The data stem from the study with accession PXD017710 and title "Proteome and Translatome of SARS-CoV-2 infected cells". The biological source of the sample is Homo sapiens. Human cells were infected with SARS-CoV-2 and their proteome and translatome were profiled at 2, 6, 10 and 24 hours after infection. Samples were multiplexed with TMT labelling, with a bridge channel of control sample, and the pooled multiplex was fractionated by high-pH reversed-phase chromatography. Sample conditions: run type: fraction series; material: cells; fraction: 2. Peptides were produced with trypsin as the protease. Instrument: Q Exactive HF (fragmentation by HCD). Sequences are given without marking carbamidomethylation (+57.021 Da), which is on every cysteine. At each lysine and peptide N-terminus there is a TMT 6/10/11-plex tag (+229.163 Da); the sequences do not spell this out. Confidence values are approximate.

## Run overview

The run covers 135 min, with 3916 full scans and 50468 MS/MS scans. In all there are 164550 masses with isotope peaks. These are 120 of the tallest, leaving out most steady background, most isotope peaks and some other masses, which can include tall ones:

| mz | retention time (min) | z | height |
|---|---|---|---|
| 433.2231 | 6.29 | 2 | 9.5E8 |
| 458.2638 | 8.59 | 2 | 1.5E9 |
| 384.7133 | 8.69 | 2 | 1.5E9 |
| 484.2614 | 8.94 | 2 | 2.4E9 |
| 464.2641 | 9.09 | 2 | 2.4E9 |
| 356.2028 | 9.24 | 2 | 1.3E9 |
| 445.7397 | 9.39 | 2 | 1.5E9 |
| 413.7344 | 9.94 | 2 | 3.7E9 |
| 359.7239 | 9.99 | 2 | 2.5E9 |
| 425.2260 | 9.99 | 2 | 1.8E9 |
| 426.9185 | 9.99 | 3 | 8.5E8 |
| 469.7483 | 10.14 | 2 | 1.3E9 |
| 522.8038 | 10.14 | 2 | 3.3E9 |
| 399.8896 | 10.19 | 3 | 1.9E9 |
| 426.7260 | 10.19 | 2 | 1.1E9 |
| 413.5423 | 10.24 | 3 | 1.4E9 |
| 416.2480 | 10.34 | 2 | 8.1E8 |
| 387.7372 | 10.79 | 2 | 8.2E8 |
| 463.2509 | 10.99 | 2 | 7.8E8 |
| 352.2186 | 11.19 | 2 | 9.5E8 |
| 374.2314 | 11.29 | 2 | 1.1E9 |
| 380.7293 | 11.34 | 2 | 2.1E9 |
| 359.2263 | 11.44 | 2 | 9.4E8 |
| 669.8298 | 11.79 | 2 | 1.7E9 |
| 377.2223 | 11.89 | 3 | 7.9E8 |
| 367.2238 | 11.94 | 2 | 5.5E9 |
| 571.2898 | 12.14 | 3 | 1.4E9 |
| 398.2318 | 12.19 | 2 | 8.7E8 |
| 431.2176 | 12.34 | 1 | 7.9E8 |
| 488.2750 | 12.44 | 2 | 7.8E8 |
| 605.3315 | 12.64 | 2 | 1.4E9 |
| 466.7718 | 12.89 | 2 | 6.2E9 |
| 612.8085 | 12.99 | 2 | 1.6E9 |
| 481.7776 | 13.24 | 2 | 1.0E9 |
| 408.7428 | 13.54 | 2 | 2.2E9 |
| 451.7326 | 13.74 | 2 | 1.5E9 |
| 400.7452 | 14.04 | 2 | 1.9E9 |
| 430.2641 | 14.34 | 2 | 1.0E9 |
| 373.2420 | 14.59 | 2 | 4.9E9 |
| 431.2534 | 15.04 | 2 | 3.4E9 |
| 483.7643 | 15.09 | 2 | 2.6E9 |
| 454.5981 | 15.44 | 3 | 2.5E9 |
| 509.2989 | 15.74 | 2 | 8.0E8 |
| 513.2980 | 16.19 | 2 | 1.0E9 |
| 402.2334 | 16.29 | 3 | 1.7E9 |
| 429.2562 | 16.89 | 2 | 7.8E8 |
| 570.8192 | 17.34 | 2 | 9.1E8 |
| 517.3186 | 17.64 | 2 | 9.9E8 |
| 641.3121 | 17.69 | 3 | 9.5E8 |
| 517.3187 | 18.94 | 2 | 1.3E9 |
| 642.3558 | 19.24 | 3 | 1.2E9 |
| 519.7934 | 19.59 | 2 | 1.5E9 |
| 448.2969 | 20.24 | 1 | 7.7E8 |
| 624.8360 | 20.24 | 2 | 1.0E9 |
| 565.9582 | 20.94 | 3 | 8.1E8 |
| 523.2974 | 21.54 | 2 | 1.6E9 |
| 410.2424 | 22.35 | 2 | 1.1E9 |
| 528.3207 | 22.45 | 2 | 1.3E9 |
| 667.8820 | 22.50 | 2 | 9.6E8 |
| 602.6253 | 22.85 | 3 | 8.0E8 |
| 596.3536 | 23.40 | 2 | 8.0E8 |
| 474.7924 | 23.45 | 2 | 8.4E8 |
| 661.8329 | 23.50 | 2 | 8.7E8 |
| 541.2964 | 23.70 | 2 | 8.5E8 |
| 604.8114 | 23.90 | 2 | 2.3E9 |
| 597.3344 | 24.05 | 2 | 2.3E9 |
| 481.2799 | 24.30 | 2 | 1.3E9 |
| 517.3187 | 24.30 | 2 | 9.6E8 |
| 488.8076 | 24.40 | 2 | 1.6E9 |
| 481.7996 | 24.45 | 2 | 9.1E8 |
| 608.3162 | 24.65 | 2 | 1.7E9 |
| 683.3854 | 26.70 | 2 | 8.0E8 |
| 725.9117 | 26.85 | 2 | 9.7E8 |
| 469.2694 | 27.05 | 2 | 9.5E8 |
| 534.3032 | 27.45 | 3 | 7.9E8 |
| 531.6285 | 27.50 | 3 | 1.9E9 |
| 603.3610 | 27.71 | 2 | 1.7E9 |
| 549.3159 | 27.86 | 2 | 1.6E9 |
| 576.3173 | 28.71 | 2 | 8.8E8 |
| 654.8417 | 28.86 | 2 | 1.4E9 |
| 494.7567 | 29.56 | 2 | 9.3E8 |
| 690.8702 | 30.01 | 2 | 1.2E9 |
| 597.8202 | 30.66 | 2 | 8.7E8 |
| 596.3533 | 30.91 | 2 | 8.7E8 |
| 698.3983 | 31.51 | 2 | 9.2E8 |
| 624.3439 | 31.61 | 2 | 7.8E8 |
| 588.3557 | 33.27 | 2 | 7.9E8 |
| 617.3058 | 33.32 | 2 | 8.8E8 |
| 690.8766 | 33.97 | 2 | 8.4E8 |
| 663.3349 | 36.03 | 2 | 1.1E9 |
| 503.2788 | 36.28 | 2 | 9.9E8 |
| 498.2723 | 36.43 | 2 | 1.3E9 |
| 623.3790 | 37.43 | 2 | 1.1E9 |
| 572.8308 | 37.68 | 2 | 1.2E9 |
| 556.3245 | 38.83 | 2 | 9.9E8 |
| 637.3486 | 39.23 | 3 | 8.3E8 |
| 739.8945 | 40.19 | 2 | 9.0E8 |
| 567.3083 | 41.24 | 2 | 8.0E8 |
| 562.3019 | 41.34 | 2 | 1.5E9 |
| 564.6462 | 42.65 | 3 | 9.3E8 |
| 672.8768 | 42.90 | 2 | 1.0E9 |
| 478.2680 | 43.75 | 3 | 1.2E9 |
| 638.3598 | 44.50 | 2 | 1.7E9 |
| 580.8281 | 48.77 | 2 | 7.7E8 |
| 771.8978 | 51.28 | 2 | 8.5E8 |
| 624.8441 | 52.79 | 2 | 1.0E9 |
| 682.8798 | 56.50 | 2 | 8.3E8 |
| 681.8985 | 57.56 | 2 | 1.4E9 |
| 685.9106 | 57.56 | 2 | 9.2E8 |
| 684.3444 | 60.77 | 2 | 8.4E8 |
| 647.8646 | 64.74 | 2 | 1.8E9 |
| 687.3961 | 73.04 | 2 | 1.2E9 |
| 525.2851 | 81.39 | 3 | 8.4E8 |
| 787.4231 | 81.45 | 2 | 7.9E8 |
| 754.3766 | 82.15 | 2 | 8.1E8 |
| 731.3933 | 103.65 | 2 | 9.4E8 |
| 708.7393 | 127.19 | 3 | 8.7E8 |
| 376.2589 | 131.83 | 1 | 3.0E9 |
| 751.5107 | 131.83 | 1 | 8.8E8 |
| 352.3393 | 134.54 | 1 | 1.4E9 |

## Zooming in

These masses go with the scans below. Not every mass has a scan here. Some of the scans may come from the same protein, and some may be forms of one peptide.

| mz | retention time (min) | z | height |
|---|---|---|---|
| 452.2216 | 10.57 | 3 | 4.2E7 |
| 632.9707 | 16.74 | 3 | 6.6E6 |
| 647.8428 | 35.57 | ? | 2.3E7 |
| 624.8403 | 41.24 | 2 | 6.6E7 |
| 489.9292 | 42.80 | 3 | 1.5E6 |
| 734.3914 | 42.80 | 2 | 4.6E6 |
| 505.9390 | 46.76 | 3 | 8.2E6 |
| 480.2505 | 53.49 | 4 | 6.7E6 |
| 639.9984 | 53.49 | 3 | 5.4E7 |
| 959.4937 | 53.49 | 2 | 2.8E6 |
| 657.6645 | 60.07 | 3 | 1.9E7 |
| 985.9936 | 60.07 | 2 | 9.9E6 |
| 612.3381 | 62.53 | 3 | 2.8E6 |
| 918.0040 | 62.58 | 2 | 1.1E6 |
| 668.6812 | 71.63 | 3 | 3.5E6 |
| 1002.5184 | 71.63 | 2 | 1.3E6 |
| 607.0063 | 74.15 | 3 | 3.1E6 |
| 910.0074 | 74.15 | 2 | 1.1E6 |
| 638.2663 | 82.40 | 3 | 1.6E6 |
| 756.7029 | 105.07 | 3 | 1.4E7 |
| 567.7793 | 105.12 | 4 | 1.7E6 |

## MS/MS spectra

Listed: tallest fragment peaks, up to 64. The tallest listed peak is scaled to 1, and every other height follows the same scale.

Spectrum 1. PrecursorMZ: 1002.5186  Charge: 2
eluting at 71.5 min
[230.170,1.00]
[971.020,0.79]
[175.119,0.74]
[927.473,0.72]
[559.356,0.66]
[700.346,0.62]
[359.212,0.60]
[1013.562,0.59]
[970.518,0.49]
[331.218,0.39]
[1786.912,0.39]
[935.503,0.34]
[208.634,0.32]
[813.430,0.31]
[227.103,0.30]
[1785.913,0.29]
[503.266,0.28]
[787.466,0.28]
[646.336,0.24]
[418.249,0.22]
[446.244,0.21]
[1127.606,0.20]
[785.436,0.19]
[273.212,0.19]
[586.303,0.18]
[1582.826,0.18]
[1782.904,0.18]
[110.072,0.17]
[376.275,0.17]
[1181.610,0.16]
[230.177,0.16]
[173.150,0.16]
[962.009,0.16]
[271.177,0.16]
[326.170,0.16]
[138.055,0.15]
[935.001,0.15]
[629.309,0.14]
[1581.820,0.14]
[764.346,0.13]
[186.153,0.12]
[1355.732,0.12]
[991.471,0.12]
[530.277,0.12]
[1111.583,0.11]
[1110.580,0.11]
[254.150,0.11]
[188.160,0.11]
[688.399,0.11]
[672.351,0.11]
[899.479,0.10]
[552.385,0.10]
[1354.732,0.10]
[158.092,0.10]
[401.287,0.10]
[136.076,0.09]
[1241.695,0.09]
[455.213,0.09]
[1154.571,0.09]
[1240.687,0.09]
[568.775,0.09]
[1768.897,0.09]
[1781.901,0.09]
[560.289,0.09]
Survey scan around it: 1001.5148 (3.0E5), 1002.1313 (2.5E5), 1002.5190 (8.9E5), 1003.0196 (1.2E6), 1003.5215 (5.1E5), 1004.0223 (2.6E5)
Matched peaks: y1 175.12; y3 401.29; y5 559.36; y6 688.40; y7 787.47; y9 1013.56; y10 1127.61; y11 1240.69; y12 1354.73; b1 359.21; b2 446.24; b3 503.27; b5 764.35; b7 991.47; y1-17 158.09; y2-17 271.18; y8-17 899.48; y10-17 1110.58; y15-64 1581.82; b4-64 586.30; b5-64 700.35; b6-64 813.43; b7-64 927.47; a1 331.22; a2 418.25; prec-64^2 970.52; internal PEV 326.17; internal PEVE 455.21; whole tag 230.17; prec-64^2 M+1 971.02; y10-17 M+1 1111.58; y11 M+1 1241.70; y12 M+1 1355.73; y15-64 M+1 1582.83
Assignment: ESGM(ox)NLNPEVEGTLIR, very high
Source protein: Ribosome-recycling factor, mitochondrial (MRRF, Q96E11)

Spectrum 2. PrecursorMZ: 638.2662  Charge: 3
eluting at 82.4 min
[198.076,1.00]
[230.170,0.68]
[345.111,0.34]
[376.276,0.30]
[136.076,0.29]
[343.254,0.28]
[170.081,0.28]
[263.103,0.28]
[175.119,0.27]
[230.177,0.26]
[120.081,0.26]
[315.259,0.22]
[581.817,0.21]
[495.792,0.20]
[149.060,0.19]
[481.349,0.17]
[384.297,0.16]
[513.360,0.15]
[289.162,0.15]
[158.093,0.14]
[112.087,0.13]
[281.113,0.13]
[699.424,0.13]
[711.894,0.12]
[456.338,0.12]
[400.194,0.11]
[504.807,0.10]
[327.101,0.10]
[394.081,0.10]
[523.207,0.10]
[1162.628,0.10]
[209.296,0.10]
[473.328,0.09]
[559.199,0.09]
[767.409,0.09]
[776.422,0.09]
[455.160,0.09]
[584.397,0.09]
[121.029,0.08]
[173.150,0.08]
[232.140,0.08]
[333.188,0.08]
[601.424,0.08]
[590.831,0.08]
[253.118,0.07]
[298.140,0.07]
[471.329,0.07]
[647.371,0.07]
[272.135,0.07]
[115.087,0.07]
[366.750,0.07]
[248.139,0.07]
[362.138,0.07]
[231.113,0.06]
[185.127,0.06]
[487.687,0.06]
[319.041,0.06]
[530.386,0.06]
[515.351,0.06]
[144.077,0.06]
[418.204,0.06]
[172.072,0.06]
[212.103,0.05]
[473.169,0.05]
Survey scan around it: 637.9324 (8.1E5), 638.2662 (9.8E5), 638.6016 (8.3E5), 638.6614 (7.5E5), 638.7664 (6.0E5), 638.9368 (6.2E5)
Matched peaks: no ion series assigned
Assignment: unidentified

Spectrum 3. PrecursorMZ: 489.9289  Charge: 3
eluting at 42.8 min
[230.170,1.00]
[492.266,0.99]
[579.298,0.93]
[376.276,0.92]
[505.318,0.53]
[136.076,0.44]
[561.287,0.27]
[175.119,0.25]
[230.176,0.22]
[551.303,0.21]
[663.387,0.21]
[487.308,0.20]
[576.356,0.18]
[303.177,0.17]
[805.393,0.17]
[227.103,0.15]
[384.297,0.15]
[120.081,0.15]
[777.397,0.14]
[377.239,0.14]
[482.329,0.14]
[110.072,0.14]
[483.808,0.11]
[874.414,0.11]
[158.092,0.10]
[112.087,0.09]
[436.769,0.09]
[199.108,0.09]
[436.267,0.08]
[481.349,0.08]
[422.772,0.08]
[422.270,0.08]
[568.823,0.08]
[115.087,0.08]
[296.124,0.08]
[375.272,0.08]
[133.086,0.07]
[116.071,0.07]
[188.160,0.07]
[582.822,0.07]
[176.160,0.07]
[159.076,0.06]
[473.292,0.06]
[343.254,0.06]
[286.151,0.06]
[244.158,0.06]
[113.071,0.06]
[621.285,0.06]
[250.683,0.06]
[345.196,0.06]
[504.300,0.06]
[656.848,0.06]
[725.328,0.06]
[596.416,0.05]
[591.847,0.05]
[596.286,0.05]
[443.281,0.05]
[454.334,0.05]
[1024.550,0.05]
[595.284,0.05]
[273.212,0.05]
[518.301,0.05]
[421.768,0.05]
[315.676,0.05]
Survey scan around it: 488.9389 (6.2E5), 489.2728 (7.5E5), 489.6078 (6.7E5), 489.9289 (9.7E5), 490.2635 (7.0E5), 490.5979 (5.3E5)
Matched peaks: y1 376.28; y2 505.32; y3 576.36; y4 663.39; b1 377.24; b2 492.27; b3 579.30; b5 805.39; y2-18 487.31; y2-18^2 244.16; b3-18 561.29; b6-18 874.41; a3 551.30; a5 777.40; internal SA 159.08; internal PE-28 199.11; internal PE 227.10; imm F 120.08; whole tag 230.17
Assignment: FDSPESAEK, very high
Source protein: Myelin expression factor 2 (MYEF2, Q9P2K5)

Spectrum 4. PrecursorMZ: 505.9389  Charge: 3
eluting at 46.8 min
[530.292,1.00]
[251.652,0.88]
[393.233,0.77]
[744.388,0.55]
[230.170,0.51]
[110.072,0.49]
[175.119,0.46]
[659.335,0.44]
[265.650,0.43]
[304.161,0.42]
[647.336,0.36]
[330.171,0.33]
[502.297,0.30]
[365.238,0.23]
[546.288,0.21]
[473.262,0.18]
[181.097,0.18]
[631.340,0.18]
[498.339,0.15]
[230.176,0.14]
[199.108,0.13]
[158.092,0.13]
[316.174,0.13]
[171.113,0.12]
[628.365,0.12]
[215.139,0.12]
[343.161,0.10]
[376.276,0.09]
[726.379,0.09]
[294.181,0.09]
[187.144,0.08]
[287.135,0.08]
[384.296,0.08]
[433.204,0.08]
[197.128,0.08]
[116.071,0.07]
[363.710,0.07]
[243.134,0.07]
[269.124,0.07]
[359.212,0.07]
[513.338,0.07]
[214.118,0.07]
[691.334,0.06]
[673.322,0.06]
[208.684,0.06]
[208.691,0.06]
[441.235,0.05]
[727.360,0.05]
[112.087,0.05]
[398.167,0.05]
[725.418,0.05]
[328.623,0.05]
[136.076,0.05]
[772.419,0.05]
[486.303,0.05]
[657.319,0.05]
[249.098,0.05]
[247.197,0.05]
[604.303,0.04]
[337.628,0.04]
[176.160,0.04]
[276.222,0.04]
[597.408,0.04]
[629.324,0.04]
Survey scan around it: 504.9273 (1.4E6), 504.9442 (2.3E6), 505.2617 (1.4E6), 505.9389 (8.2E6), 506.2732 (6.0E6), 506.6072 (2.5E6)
Matched peaks: y1 175.12; y2 304.16; y3 433.20; y4 546.29; y5 647.34; y6 744.39; b1 393.23; b2 530.29; b2^2 265.65; b3 659.34; b3^2 330.17; b4 772.42; y1-17 158.09; y2-17 287.14; y5-18 629.32; y6-18 726.38; y6-17 727.36; a1 365.24; a2 502.30; a3 631.34; internal PT-28 171.11; internal PT-18 181.10; internal TL-28 187.14; internal TL-18 197.13; internal PT 199.11; internal TL 215.14; internal EL 243.13; internal ELPT 441.24; imm H 110.07; imm R-17 112.09; imm Y 136.08; whole tag 230.17
Assignment: YHELPTLEER, very high
Source protein: Nectin-2 (NECTIN2, Q92692)

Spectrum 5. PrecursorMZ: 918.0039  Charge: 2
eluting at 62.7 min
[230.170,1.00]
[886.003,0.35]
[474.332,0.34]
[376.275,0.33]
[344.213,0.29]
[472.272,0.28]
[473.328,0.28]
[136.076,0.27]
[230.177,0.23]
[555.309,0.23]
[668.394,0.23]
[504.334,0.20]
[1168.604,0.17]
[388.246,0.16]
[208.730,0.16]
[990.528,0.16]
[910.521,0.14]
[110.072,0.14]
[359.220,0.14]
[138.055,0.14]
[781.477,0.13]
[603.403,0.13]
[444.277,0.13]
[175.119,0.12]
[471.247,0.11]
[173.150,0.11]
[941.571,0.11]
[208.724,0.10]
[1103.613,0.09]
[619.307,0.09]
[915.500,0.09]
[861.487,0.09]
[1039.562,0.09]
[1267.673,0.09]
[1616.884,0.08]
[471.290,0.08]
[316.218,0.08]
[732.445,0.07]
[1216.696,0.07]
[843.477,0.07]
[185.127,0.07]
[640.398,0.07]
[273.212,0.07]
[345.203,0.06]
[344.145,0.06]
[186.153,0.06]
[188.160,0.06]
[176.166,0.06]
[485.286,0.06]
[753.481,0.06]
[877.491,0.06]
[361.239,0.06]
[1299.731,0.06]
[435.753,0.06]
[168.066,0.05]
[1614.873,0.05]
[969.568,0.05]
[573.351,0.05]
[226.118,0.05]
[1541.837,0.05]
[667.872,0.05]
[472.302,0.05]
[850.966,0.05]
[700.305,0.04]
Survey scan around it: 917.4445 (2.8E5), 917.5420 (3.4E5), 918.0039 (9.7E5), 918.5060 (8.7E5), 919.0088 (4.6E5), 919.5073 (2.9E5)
Matched peaks: y1 376.28; y2 504.33; y3 603.40; y4 732.45; y5 861.49; y6 990.53; y7 1103.61; y8 1216.70; b1 344.21; b2 472.27; b3 619.31; y5-18 843.48; y9-64 1299.73; b3-64 555.31; b4-64 668.39; b5-64 781.48; b6-64 910.52; b7-64 1039.56; b8-64 1168.60; b9-64 1267.67; a1 316.22; a2 444.28; prec-64^2 886.00; whole tag 230.17
Assignment: NQM(ox)LIEEEVQK, very high
Source protein: Ubiquitin carboxyl-terminal hydrolase isozyme L5 (UCHL5, Q9Y5K5)

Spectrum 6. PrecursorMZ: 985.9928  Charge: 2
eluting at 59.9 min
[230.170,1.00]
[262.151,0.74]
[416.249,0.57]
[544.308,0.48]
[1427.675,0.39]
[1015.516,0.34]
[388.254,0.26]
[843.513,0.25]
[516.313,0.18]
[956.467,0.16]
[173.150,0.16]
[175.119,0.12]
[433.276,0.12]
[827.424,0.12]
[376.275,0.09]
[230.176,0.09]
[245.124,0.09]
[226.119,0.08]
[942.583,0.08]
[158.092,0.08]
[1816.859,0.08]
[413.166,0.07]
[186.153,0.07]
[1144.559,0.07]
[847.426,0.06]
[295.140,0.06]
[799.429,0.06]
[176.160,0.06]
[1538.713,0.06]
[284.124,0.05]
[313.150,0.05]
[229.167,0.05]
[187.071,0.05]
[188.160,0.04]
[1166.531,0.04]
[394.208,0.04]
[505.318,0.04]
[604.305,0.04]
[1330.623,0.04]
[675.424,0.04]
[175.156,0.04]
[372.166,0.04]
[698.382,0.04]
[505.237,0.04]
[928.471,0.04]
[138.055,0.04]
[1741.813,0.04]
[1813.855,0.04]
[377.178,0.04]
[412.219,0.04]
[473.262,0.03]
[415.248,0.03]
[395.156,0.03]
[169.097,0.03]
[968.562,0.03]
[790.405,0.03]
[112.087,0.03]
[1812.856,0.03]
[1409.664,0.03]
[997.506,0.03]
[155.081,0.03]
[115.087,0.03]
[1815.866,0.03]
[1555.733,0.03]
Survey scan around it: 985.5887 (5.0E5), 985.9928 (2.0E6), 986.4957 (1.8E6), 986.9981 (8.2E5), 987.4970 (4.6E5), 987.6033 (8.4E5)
Matched peaks: y1 175.12; y2 262.15; y3 377.18; y4 505.24; y5 604.31; y7 790.41; y8 847.43; y10 1015.52; y11 1144.56; y13 1330.62; y14 1427.68; y15 1555.73; b1 416.25; b2 544.31; b4 698.38; b5 827.42; b6 956.47; y1-17 158.09; y2-17 245.12; y10-18 997.51; y14-18 1409.66; y15-17 1538.71; a1 388.25; a2 516.31; a5 799.43; a6 928.47; internal PG 155.08; internal PA 169.10; internal GE 187.07; internal QP 226.12; internal PGE 284.12; internal PAGS 313.15; internal PAGSV 412.22; internal PGEE 413.17; imm R-17 112.09; whole tag 230.17
Assignment: WQPGEEPAGSVVQDSR, very high
Source protein: Ubiquitin carboxyl-terminal hydrolase isozyme L5 (UCHL5, Q9Y5K5)

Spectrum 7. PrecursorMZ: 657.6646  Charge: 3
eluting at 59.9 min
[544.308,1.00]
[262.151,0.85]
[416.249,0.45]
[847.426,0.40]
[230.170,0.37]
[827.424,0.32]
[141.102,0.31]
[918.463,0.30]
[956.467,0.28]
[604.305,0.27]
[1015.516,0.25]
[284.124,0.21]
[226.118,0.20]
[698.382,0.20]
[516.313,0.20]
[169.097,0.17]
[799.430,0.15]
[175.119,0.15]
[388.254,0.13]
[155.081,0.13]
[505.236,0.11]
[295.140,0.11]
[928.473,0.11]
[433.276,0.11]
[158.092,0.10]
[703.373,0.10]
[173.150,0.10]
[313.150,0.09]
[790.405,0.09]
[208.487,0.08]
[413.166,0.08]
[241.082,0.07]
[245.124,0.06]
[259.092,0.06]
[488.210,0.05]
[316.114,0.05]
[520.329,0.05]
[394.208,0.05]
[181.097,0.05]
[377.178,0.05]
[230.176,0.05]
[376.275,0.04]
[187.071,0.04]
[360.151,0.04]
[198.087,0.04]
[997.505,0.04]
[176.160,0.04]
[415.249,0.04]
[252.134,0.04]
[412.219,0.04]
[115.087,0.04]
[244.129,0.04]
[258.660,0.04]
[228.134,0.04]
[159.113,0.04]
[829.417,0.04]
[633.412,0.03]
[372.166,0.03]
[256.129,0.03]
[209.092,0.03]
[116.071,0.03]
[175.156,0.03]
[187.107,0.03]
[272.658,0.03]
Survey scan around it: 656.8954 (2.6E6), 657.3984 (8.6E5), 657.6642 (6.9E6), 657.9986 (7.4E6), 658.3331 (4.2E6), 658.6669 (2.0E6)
The same neutral mass as scan 6, at another charge and at about the same time. The peaks in common include that scan's y1, y2, y3, y4, y5, y7, y8 and y10.
Matched peaks: y1 175.12; y2 262.15; y3 377.18; y4 505.24; y5 604.31; y6 703.37; y7 790.41; y8 847.43; y9 918.46; y10 1015.52; b1 416.25; b2 544.31; b4 698.38; b5 827.42; b6 956.47; y1-17 158.09; y2-17 245.12; y3-17 360.15; y4-17 488.21; y8-18 829.42; y10-18 997.51; a1 388.25; a2 516.31; a5 799.43; a6 928.47; internal PA-28 141.10; internal PG 155.08; internal SV-28 159.11; internal PA 169.10; internal GE 187.07; internal SV 187.11; internal QP 226.12; internal VQ 228.13; internal EE-18 241.08; internal GSV 244.13; internal EE 259.09; internal PGE 284.12; internal PAGS 313.15; internal GEE 316.11; internal PAGSV 412.22; internal PGEE 413.17; whole tag 230.17
Assignment: WQPGEEPAGSVVQDSR, very high
Source protein: Ubiquitin carboxyl-terminal hydrolase isozyme L5 (UCHL5, Q9Y5K5)

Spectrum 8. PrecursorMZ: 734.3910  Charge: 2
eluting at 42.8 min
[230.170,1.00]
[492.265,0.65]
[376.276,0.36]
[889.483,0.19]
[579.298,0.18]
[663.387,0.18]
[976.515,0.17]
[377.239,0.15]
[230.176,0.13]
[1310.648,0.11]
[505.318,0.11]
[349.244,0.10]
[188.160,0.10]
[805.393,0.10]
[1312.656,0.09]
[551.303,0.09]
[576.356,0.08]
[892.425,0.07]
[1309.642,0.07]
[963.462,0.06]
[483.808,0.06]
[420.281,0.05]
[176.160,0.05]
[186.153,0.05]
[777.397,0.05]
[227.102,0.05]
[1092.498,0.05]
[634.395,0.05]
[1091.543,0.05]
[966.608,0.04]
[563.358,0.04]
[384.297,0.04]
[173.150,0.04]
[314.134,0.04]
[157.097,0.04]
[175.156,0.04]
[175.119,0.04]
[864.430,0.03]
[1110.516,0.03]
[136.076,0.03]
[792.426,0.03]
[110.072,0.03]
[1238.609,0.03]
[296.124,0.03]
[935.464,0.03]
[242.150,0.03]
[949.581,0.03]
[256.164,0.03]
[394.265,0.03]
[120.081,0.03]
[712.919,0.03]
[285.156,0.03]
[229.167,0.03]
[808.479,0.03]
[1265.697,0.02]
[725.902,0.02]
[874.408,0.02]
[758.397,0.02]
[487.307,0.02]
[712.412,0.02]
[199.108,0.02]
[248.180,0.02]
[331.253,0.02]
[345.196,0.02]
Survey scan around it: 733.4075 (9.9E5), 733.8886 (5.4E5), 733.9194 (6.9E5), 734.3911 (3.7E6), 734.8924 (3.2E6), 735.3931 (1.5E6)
Same neutral mass as scan 3, at another charge and at about the same time. The peaks in common include scan 3's b1, b2, b3, b5, y1, y2, y3 and y4.
Matched peaks: y1 376.28; y2 505.32; y3 576.36; y4 663.39; y5 792.43; y6 889.48; y7 976.52; y8 1091.54; b1 377.24; b2 492.27; b3 579.30; b5 805.39; b6 892.43; b7 963.46; b8 1092.50; y2-18 487.31; b6-18 874.41; a1 349.24; a3 551.30; a5 777.40; a6 864.43; a7 935.46; internal PE-28 199.11; internal PE 227.10; internal SPE-18 296.12; internal SPE 314.13; imm F 120.08; whole tag 230.17
Assignment: FDSPESAEK, very high
Source protein: Myelin expression factor 2 (MYEF2, Q9P2K5)

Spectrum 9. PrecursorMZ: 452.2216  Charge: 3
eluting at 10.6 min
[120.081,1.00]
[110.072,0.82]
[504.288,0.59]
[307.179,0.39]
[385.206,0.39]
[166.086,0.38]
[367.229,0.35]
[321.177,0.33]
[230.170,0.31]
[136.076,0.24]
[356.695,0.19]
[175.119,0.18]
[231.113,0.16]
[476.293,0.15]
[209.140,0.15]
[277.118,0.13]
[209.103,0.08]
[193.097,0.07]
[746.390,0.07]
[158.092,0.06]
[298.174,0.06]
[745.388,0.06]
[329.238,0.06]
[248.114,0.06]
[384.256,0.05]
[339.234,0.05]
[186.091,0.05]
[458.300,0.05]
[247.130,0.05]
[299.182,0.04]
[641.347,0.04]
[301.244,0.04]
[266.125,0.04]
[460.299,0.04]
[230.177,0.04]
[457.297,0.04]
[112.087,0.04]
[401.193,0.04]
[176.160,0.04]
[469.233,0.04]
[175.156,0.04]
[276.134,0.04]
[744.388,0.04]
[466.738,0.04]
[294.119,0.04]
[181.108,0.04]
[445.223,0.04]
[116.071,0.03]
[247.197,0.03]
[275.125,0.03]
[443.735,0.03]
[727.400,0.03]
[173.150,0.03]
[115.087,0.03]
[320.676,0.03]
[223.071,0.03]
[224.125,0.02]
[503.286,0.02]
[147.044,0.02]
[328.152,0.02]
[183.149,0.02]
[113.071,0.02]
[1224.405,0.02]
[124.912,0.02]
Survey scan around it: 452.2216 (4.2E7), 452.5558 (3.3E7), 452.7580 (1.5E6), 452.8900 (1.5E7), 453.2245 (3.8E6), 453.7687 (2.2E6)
Matched peaks: y1 166.09; b1 367.23; b2 504.29; b3 641.35; b3^2 321.18; b4^2 356.70; b5^2 385.21; b6^2 466.74; y2-18 276.13; y2-17 277.12; a1 339.23; a2 476.29; internal HA-28 181.11; internal HA 209.10; internal HH-28 247.13; internal HAG 266.13; internal HH 275.13; imm H 110.07; imm F 120.08; imm Y 136.08; whole tag 230.17
Assignment: HHHAGYEQF, very high
Source protein: Lysosome-associated membrane glycoprotein 2 (LAMP2, P13473)

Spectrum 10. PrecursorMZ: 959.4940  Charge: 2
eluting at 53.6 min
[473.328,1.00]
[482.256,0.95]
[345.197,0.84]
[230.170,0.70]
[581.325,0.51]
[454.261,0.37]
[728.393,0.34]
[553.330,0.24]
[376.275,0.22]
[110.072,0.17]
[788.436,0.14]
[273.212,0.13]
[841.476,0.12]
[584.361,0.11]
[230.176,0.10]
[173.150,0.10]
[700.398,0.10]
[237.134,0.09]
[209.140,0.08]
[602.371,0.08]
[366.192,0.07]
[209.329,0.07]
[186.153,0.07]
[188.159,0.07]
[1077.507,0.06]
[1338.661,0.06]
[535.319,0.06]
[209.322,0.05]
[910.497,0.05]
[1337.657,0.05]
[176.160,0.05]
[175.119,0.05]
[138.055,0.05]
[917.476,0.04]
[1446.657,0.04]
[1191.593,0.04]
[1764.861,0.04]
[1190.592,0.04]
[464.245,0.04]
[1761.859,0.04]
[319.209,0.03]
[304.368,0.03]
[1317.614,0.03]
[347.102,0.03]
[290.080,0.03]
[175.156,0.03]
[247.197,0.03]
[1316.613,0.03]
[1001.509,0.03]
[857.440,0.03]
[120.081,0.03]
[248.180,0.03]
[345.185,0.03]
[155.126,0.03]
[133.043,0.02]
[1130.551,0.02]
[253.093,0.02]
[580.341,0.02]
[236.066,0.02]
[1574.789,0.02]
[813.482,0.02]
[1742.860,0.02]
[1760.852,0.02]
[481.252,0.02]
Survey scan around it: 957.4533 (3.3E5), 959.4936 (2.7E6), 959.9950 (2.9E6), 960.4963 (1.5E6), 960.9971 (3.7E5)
Matched peaks: y1 376.28; y2 473.33; y3 602.37; y5 788.44; y6 917.48; y7 1077.51; y8 1190.59; y9 1337.66; b1 345.20; b2 482.26; b3 581.33; b4 728.39; b5 841.48; b6 1001.51; b7 1130.55; b9 1316.61; y3-18 584.36; b2-18 464.25; a2 454.26; a3 553.33; a4 700.40; a5 813.48; internal HV-28 209.14; internal HV 237.13; internal CE 290.08; internal CEG 347.10; imm H 110.07; imm F 120.08; imm C(cam) 133.04; whole tag 230.17; y8 M+1 1191.59; b9 M+1 1317.61; y9 M+1 1338.66
Assignment: DHVFLCEGEEPK, very high
Source protein: Jupiter microtubule associated homolog 2 (JPT2, Q9H910)

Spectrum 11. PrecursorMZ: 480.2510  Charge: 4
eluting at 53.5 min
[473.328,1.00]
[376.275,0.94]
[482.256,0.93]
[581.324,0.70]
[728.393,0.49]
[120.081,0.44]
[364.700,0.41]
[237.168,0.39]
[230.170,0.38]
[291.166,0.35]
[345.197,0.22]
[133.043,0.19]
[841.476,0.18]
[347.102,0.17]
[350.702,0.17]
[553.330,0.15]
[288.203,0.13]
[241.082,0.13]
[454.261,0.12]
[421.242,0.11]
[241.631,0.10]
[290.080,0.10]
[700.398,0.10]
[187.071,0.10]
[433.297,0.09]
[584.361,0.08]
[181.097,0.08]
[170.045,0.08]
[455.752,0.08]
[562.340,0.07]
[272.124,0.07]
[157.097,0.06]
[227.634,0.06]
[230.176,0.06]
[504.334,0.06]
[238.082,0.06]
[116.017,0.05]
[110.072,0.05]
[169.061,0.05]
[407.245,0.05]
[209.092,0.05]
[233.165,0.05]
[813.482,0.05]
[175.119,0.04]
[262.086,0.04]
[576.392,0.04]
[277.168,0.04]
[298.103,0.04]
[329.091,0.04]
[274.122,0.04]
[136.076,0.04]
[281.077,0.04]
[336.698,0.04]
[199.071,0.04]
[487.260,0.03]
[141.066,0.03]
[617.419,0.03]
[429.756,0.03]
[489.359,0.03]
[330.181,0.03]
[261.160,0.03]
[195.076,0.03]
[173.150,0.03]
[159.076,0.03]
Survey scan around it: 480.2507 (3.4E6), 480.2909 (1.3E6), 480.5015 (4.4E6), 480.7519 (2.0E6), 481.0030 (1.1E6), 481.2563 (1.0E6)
Same neutral mass as scan 10, at another charge and at about the same time. Recurring here: that scan's b1, b2, b3, b4, b5, y1 and y2.
Matched peaks: y1 376.28; y2 473.33; y2^2 237.17; b1 345.20; b2 482.26; b2^2 241.63; b3 581.32; b3^2 291.17; b4 728.39; b4^2 364.70; b5 841.48; b5^2 421.24; y3-18 584.36; a2 454.26; a3 553.33; a4 700.40; a5 813.48; internal EG-28 159.08; internal EG-18 169.06; internal EG 187.07; internal FL-28 233.17; internal FL 261.16; internal CE-28 262.09; internal LC 274.12; internal CE 290.08; internal CEG-18 329.09; internal CEG 347.10; imm H 110.07; imm F 120.08; imm C(cam) 133.04; whole tag 230.17
Assignment: DHVFLCEGEEPK, very high
Source protein: Jupiter microtubule associated homolog 2 (JPT2, Q9H910)

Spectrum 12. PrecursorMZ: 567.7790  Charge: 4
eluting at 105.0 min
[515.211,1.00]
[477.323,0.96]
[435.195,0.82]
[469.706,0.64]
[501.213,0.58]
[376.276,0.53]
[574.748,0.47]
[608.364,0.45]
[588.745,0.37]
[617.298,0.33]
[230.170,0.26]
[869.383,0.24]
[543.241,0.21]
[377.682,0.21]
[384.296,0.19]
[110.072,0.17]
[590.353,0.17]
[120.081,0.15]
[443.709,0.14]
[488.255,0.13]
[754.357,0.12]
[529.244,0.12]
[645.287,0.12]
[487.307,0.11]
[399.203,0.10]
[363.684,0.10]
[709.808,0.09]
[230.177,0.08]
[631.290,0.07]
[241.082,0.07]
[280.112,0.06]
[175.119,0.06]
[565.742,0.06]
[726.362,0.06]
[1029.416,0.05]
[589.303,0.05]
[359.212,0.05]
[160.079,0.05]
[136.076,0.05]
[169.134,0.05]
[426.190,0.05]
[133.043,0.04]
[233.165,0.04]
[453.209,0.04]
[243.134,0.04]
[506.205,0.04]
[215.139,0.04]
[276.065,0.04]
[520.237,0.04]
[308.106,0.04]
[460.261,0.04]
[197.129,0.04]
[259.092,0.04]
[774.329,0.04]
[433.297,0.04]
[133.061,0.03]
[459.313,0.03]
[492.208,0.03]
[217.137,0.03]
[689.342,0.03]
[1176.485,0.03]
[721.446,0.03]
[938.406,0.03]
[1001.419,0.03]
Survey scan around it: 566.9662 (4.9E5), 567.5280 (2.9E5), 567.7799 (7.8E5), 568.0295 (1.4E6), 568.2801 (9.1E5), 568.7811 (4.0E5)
Matched peaks: y1 376.28; y2 477.32; y3 608.36; y4 721.45; b1 359.21; b2 488.26; b3 617.30; b4 754.36; b4^2 377.68; b5 869.38; b5^2 435.20; b6 1029.42; b6^2 515.21; b7 1176.49; b7^2 588.75; b8^2 645.29; b9^2 709.81; b10^2 774.33; y2-18 459.31; y3-18 590.35; b5-18^2 426.19; b6-18^2 506.21; a2 460.26; a3 589.30; a4 726.36; a6 1001.42; internal LE-28 215.14; internal EE-18 241.08; internal LE 243.13; internal EE 259.09; internal DC 276.07; internal CF-28 280.11; internal CF 308.11; imm H 110.07; imm F 120.08; imm C(cam) 133.04; whole tag 230.17
Assignment: EEEHDCFLEEIMTK, very high
Source protein: Inosine-5'-monophosphate dehydrogenase 2 (IMPDH2, P12268)

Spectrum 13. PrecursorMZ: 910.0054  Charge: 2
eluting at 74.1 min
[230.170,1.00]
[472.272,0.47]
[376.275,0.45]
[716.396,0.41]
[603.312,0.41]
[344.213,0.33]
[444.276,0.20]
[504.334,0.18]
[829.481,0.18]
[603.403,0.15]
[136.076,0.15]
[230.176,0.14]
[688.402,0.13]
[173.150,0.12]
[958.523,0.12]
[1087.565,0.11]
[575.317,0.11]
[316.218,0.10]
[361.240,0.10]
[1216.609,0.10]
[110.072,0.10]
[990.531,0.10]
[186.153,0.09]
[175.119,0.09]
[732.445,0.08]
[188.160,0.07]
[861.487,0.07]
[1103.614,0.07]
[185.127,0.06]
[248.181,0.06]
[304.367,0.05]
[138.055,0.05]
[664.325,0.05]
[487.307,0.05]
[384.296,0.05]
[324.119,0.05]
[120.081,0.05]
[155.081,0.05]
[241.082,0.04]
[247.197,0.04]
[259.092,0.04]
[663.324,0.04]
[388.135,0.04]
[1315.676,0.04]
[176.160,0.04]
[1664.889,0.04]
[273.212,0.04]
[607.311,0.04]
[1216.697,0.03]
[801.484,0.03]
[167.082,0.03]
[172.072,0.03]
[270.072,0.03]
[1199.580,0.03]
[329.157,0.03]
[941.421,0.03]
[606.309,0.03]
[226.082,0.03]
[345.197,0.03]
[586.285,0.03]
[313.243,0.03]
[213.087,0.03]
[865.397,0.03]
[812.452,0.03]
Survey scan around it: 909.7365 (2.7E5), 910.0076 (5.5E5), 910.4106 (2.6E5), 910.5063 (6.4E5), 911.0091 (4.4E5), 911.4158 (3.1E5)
Relative to scan 5, the neutral mass is about 16.00 Da lighter. Recurring here: that scan's y1, y2, y3, y4, y5, y6, y7 and y8. Moved by the same mass: that scan's b3 to 603.31.
Matched peaks: y1 376.28; y2 504.33; y3 603.40; y4 732.45; y5 861.49; y6 990.53; y7 1103.61; y8 1216.70; b1 344.21; b2 472.27; b3 603.31; b4 716.40; b5 829.48; b6 958.52; b7 1087.57; b8 1216.61; b9 1315.68; y2-17 487.31; b3-17 586.29; b5-17 812.45; b8-17 1199.58; a1 316.22; a2 444.28; a3 575.32; a4 688.40; a5 801.48; internal EE-18 241.08; internal EE 259.09; internal EEE 388.14; whole tag 230.17
Assignment: NQMLIEEEVQK, very high
Source protein: Ubiquitin carboxyl-terminal hydrolase isozyme L5 (UCHL5, Q9Y5K5)

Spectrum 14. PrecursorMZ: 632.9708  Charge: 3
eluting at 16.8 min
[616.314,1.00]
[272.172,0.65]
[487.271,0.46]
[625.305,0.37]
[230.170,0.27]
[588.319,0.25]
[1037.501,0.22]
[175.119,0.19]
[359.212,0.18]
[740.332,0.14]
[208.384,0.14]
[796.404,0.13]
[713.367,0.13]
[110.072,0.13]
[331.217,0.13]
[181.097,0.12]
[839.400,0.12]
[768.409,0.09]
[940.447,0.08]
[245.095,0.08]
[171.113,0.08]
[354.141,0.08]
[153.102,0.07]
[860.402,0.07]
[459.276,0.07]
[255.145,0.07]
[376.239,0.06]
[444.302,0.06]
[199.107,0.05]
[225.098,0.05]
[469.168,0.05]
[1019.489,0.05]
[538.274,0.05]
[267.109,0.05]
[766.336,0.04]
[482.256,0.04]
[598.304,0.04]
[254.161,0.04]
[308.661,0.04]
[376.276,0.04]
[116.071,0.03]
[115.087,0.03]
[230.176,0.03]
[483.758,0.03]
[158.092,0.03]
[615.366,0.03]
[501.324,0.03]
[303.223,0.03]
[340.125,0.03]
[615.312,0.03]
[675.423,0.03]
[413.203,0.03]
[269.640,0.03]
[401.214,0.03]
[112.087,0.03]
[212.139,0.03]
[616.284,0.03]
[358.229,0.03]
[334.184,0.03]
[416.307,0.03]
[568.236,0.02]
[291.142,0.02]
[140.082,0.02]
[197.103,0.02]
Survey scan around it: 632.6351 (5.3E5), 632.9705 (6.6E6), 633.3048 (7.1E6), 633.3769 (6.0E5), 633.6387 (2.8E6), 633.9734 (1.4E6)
Matched peaks: y1 175.12; y2 272.17; y3 401.21; y4 538.27; y4^2 269.64; y5 625.31; y6 740.33; y7 839.40; y8 940.45; y9 1037.50; b1 359.21; b2 487.27; b3 616.31; b4 713.37; b5 860.40; y1-17 158.09; y2-18 254.16; y2-17 255.15; y9-18 1019.49; b3-18 598.30; b5-64 796.40; a1 331.22; a2 459.28; a3 588.32; internal PT-28 171.11; internal PT-18 181.10; internal SH-28 197.10; internal PT 199.11; internal SH 225.10; internal PM(ox) 245.10; internal HE 267.11; internal DSH 340.13; internal SHE 354.14; internal PTVD 413.20; internal DSHE 469.17; imm H 110.07; imm R-17 112.09; whole tag 230.17
Assignment: EQEPM(ox)PTVDSHEPR, very high
Source protein: Jupiter microtubule associated homolog 2 (JPT2, Q9H910)

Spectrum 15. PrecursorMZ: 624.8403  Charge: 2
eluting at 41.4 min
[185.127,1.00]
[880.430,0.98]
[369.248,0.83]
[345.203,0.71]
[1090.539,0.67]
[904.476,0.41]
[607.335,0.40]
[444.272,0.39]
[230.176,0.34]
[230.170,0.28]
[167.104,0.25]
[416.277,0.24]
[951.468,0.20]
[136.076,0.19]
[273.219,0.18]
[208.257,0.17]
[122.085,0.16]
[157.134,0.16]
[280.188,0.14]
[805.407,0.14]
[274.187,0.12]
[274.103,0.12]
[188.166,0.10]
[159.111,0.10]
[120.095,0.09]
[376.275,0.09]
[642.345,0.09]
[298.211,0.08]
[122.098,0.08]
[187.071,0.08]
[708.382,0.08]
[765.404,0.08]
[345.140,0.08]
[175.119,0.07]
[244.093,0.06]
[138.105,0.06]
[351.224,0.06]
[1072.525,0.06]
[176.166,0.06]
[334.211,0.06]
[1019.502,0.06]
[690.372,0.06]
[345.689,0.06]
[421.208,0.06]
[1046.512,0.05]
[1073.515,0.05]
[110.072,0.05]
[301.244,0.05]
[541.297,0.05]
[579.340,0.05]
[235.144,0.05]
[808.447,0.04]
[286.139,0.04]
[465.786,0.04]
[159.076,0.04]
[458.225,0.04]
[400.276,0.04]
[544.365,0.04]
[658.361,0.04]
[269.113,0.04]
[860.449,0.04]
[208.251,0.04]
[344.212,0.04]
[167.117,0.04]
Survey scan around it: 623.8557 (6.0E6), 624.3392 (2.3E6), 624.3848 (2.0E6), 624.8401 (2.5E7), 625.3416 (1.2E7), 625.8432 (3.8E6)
Matched peaks: no ion series assigned
Assignment: unidentified

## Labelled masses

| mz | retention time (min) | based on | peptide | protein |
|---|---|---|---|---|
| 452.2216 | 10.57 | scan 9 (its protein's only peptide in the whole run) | HHHAGYEQF | LAMP2 (rests on one peptide) |
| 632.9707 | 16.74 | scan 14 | EQEPM(ox)PTVDSHEPR | JPT2 |
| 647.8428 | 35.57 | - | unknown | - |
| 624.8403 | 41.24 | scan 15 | unknown | - |
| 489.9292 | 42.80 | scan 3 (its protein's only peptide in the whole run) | FDSPESAEK | MYEF2 (rests on one peptide) |
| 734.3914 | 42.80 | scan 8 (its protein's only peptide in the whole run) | FDSPESAEK | MYEF2 (rests on one peptide) |
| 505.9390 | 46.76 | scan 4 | YHELPTLEER | NECTIN2 |
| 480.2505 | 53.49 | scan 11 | DHVFLCEGEEPK | JPT2 |
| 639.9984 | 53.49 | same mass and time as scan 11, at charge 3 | DHVFLCEGEEPK | JPT2 |
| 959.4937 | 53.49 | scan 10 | DHVFLCEGEEPK | JPT2 |
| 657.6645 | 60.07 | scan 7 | WQPGEEPAGSVVQDSR | UCHL5 |
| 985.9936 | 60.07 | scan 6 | WQPGEEPAGSVVQDSR | UCHL5 |
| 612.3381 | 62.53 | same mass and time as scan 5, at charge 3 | NQM(ox)LIEEEVQK | UCHL5 |
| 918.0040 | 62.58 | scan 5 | NQM(ox)LIEEEVQK | UCHL5 |
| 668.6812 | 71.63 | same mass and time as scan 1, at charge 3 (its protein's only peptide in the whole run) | ESGM(ox)NLNPEVEGTLIR | MRRF (rests on one peptide) |
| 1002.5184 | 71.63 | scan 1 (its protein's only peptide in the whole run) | ESGM(ox)NLNPEVEGTLIR | MRRF (rests on one peptide) |
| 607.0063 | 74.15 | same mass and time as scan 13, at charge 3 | NQMLIEEEVQK | UCHL5 |
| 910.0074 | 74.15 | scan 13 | NQMLIEEEVQK | UCHL5 |
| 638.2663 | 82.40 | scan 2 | unknown | - |
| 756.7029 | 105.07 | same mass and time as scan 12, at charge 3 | EEEHDCFLEEIMTK | IMPDH2 |
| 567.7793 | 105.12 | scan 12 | EEEHDCFLEEIMTK | IMPDH2 |

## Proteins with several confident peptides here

- Scans 5, 6, 7 and 13: 2 peptides of Ubiquitin carboxyl-terminal hydrolase isozyme L5 (UCHL5, Q9Y5K5). These scans cover residues 58-73 and 267-277 of its 329 residues.
- Scans 10, 11 and 14: 2 peptides of Jupiter microtubule associated homolog 2 (JPT2, Q9H910). These scans cover residues 113-124 and 153-166 of its 190 residues.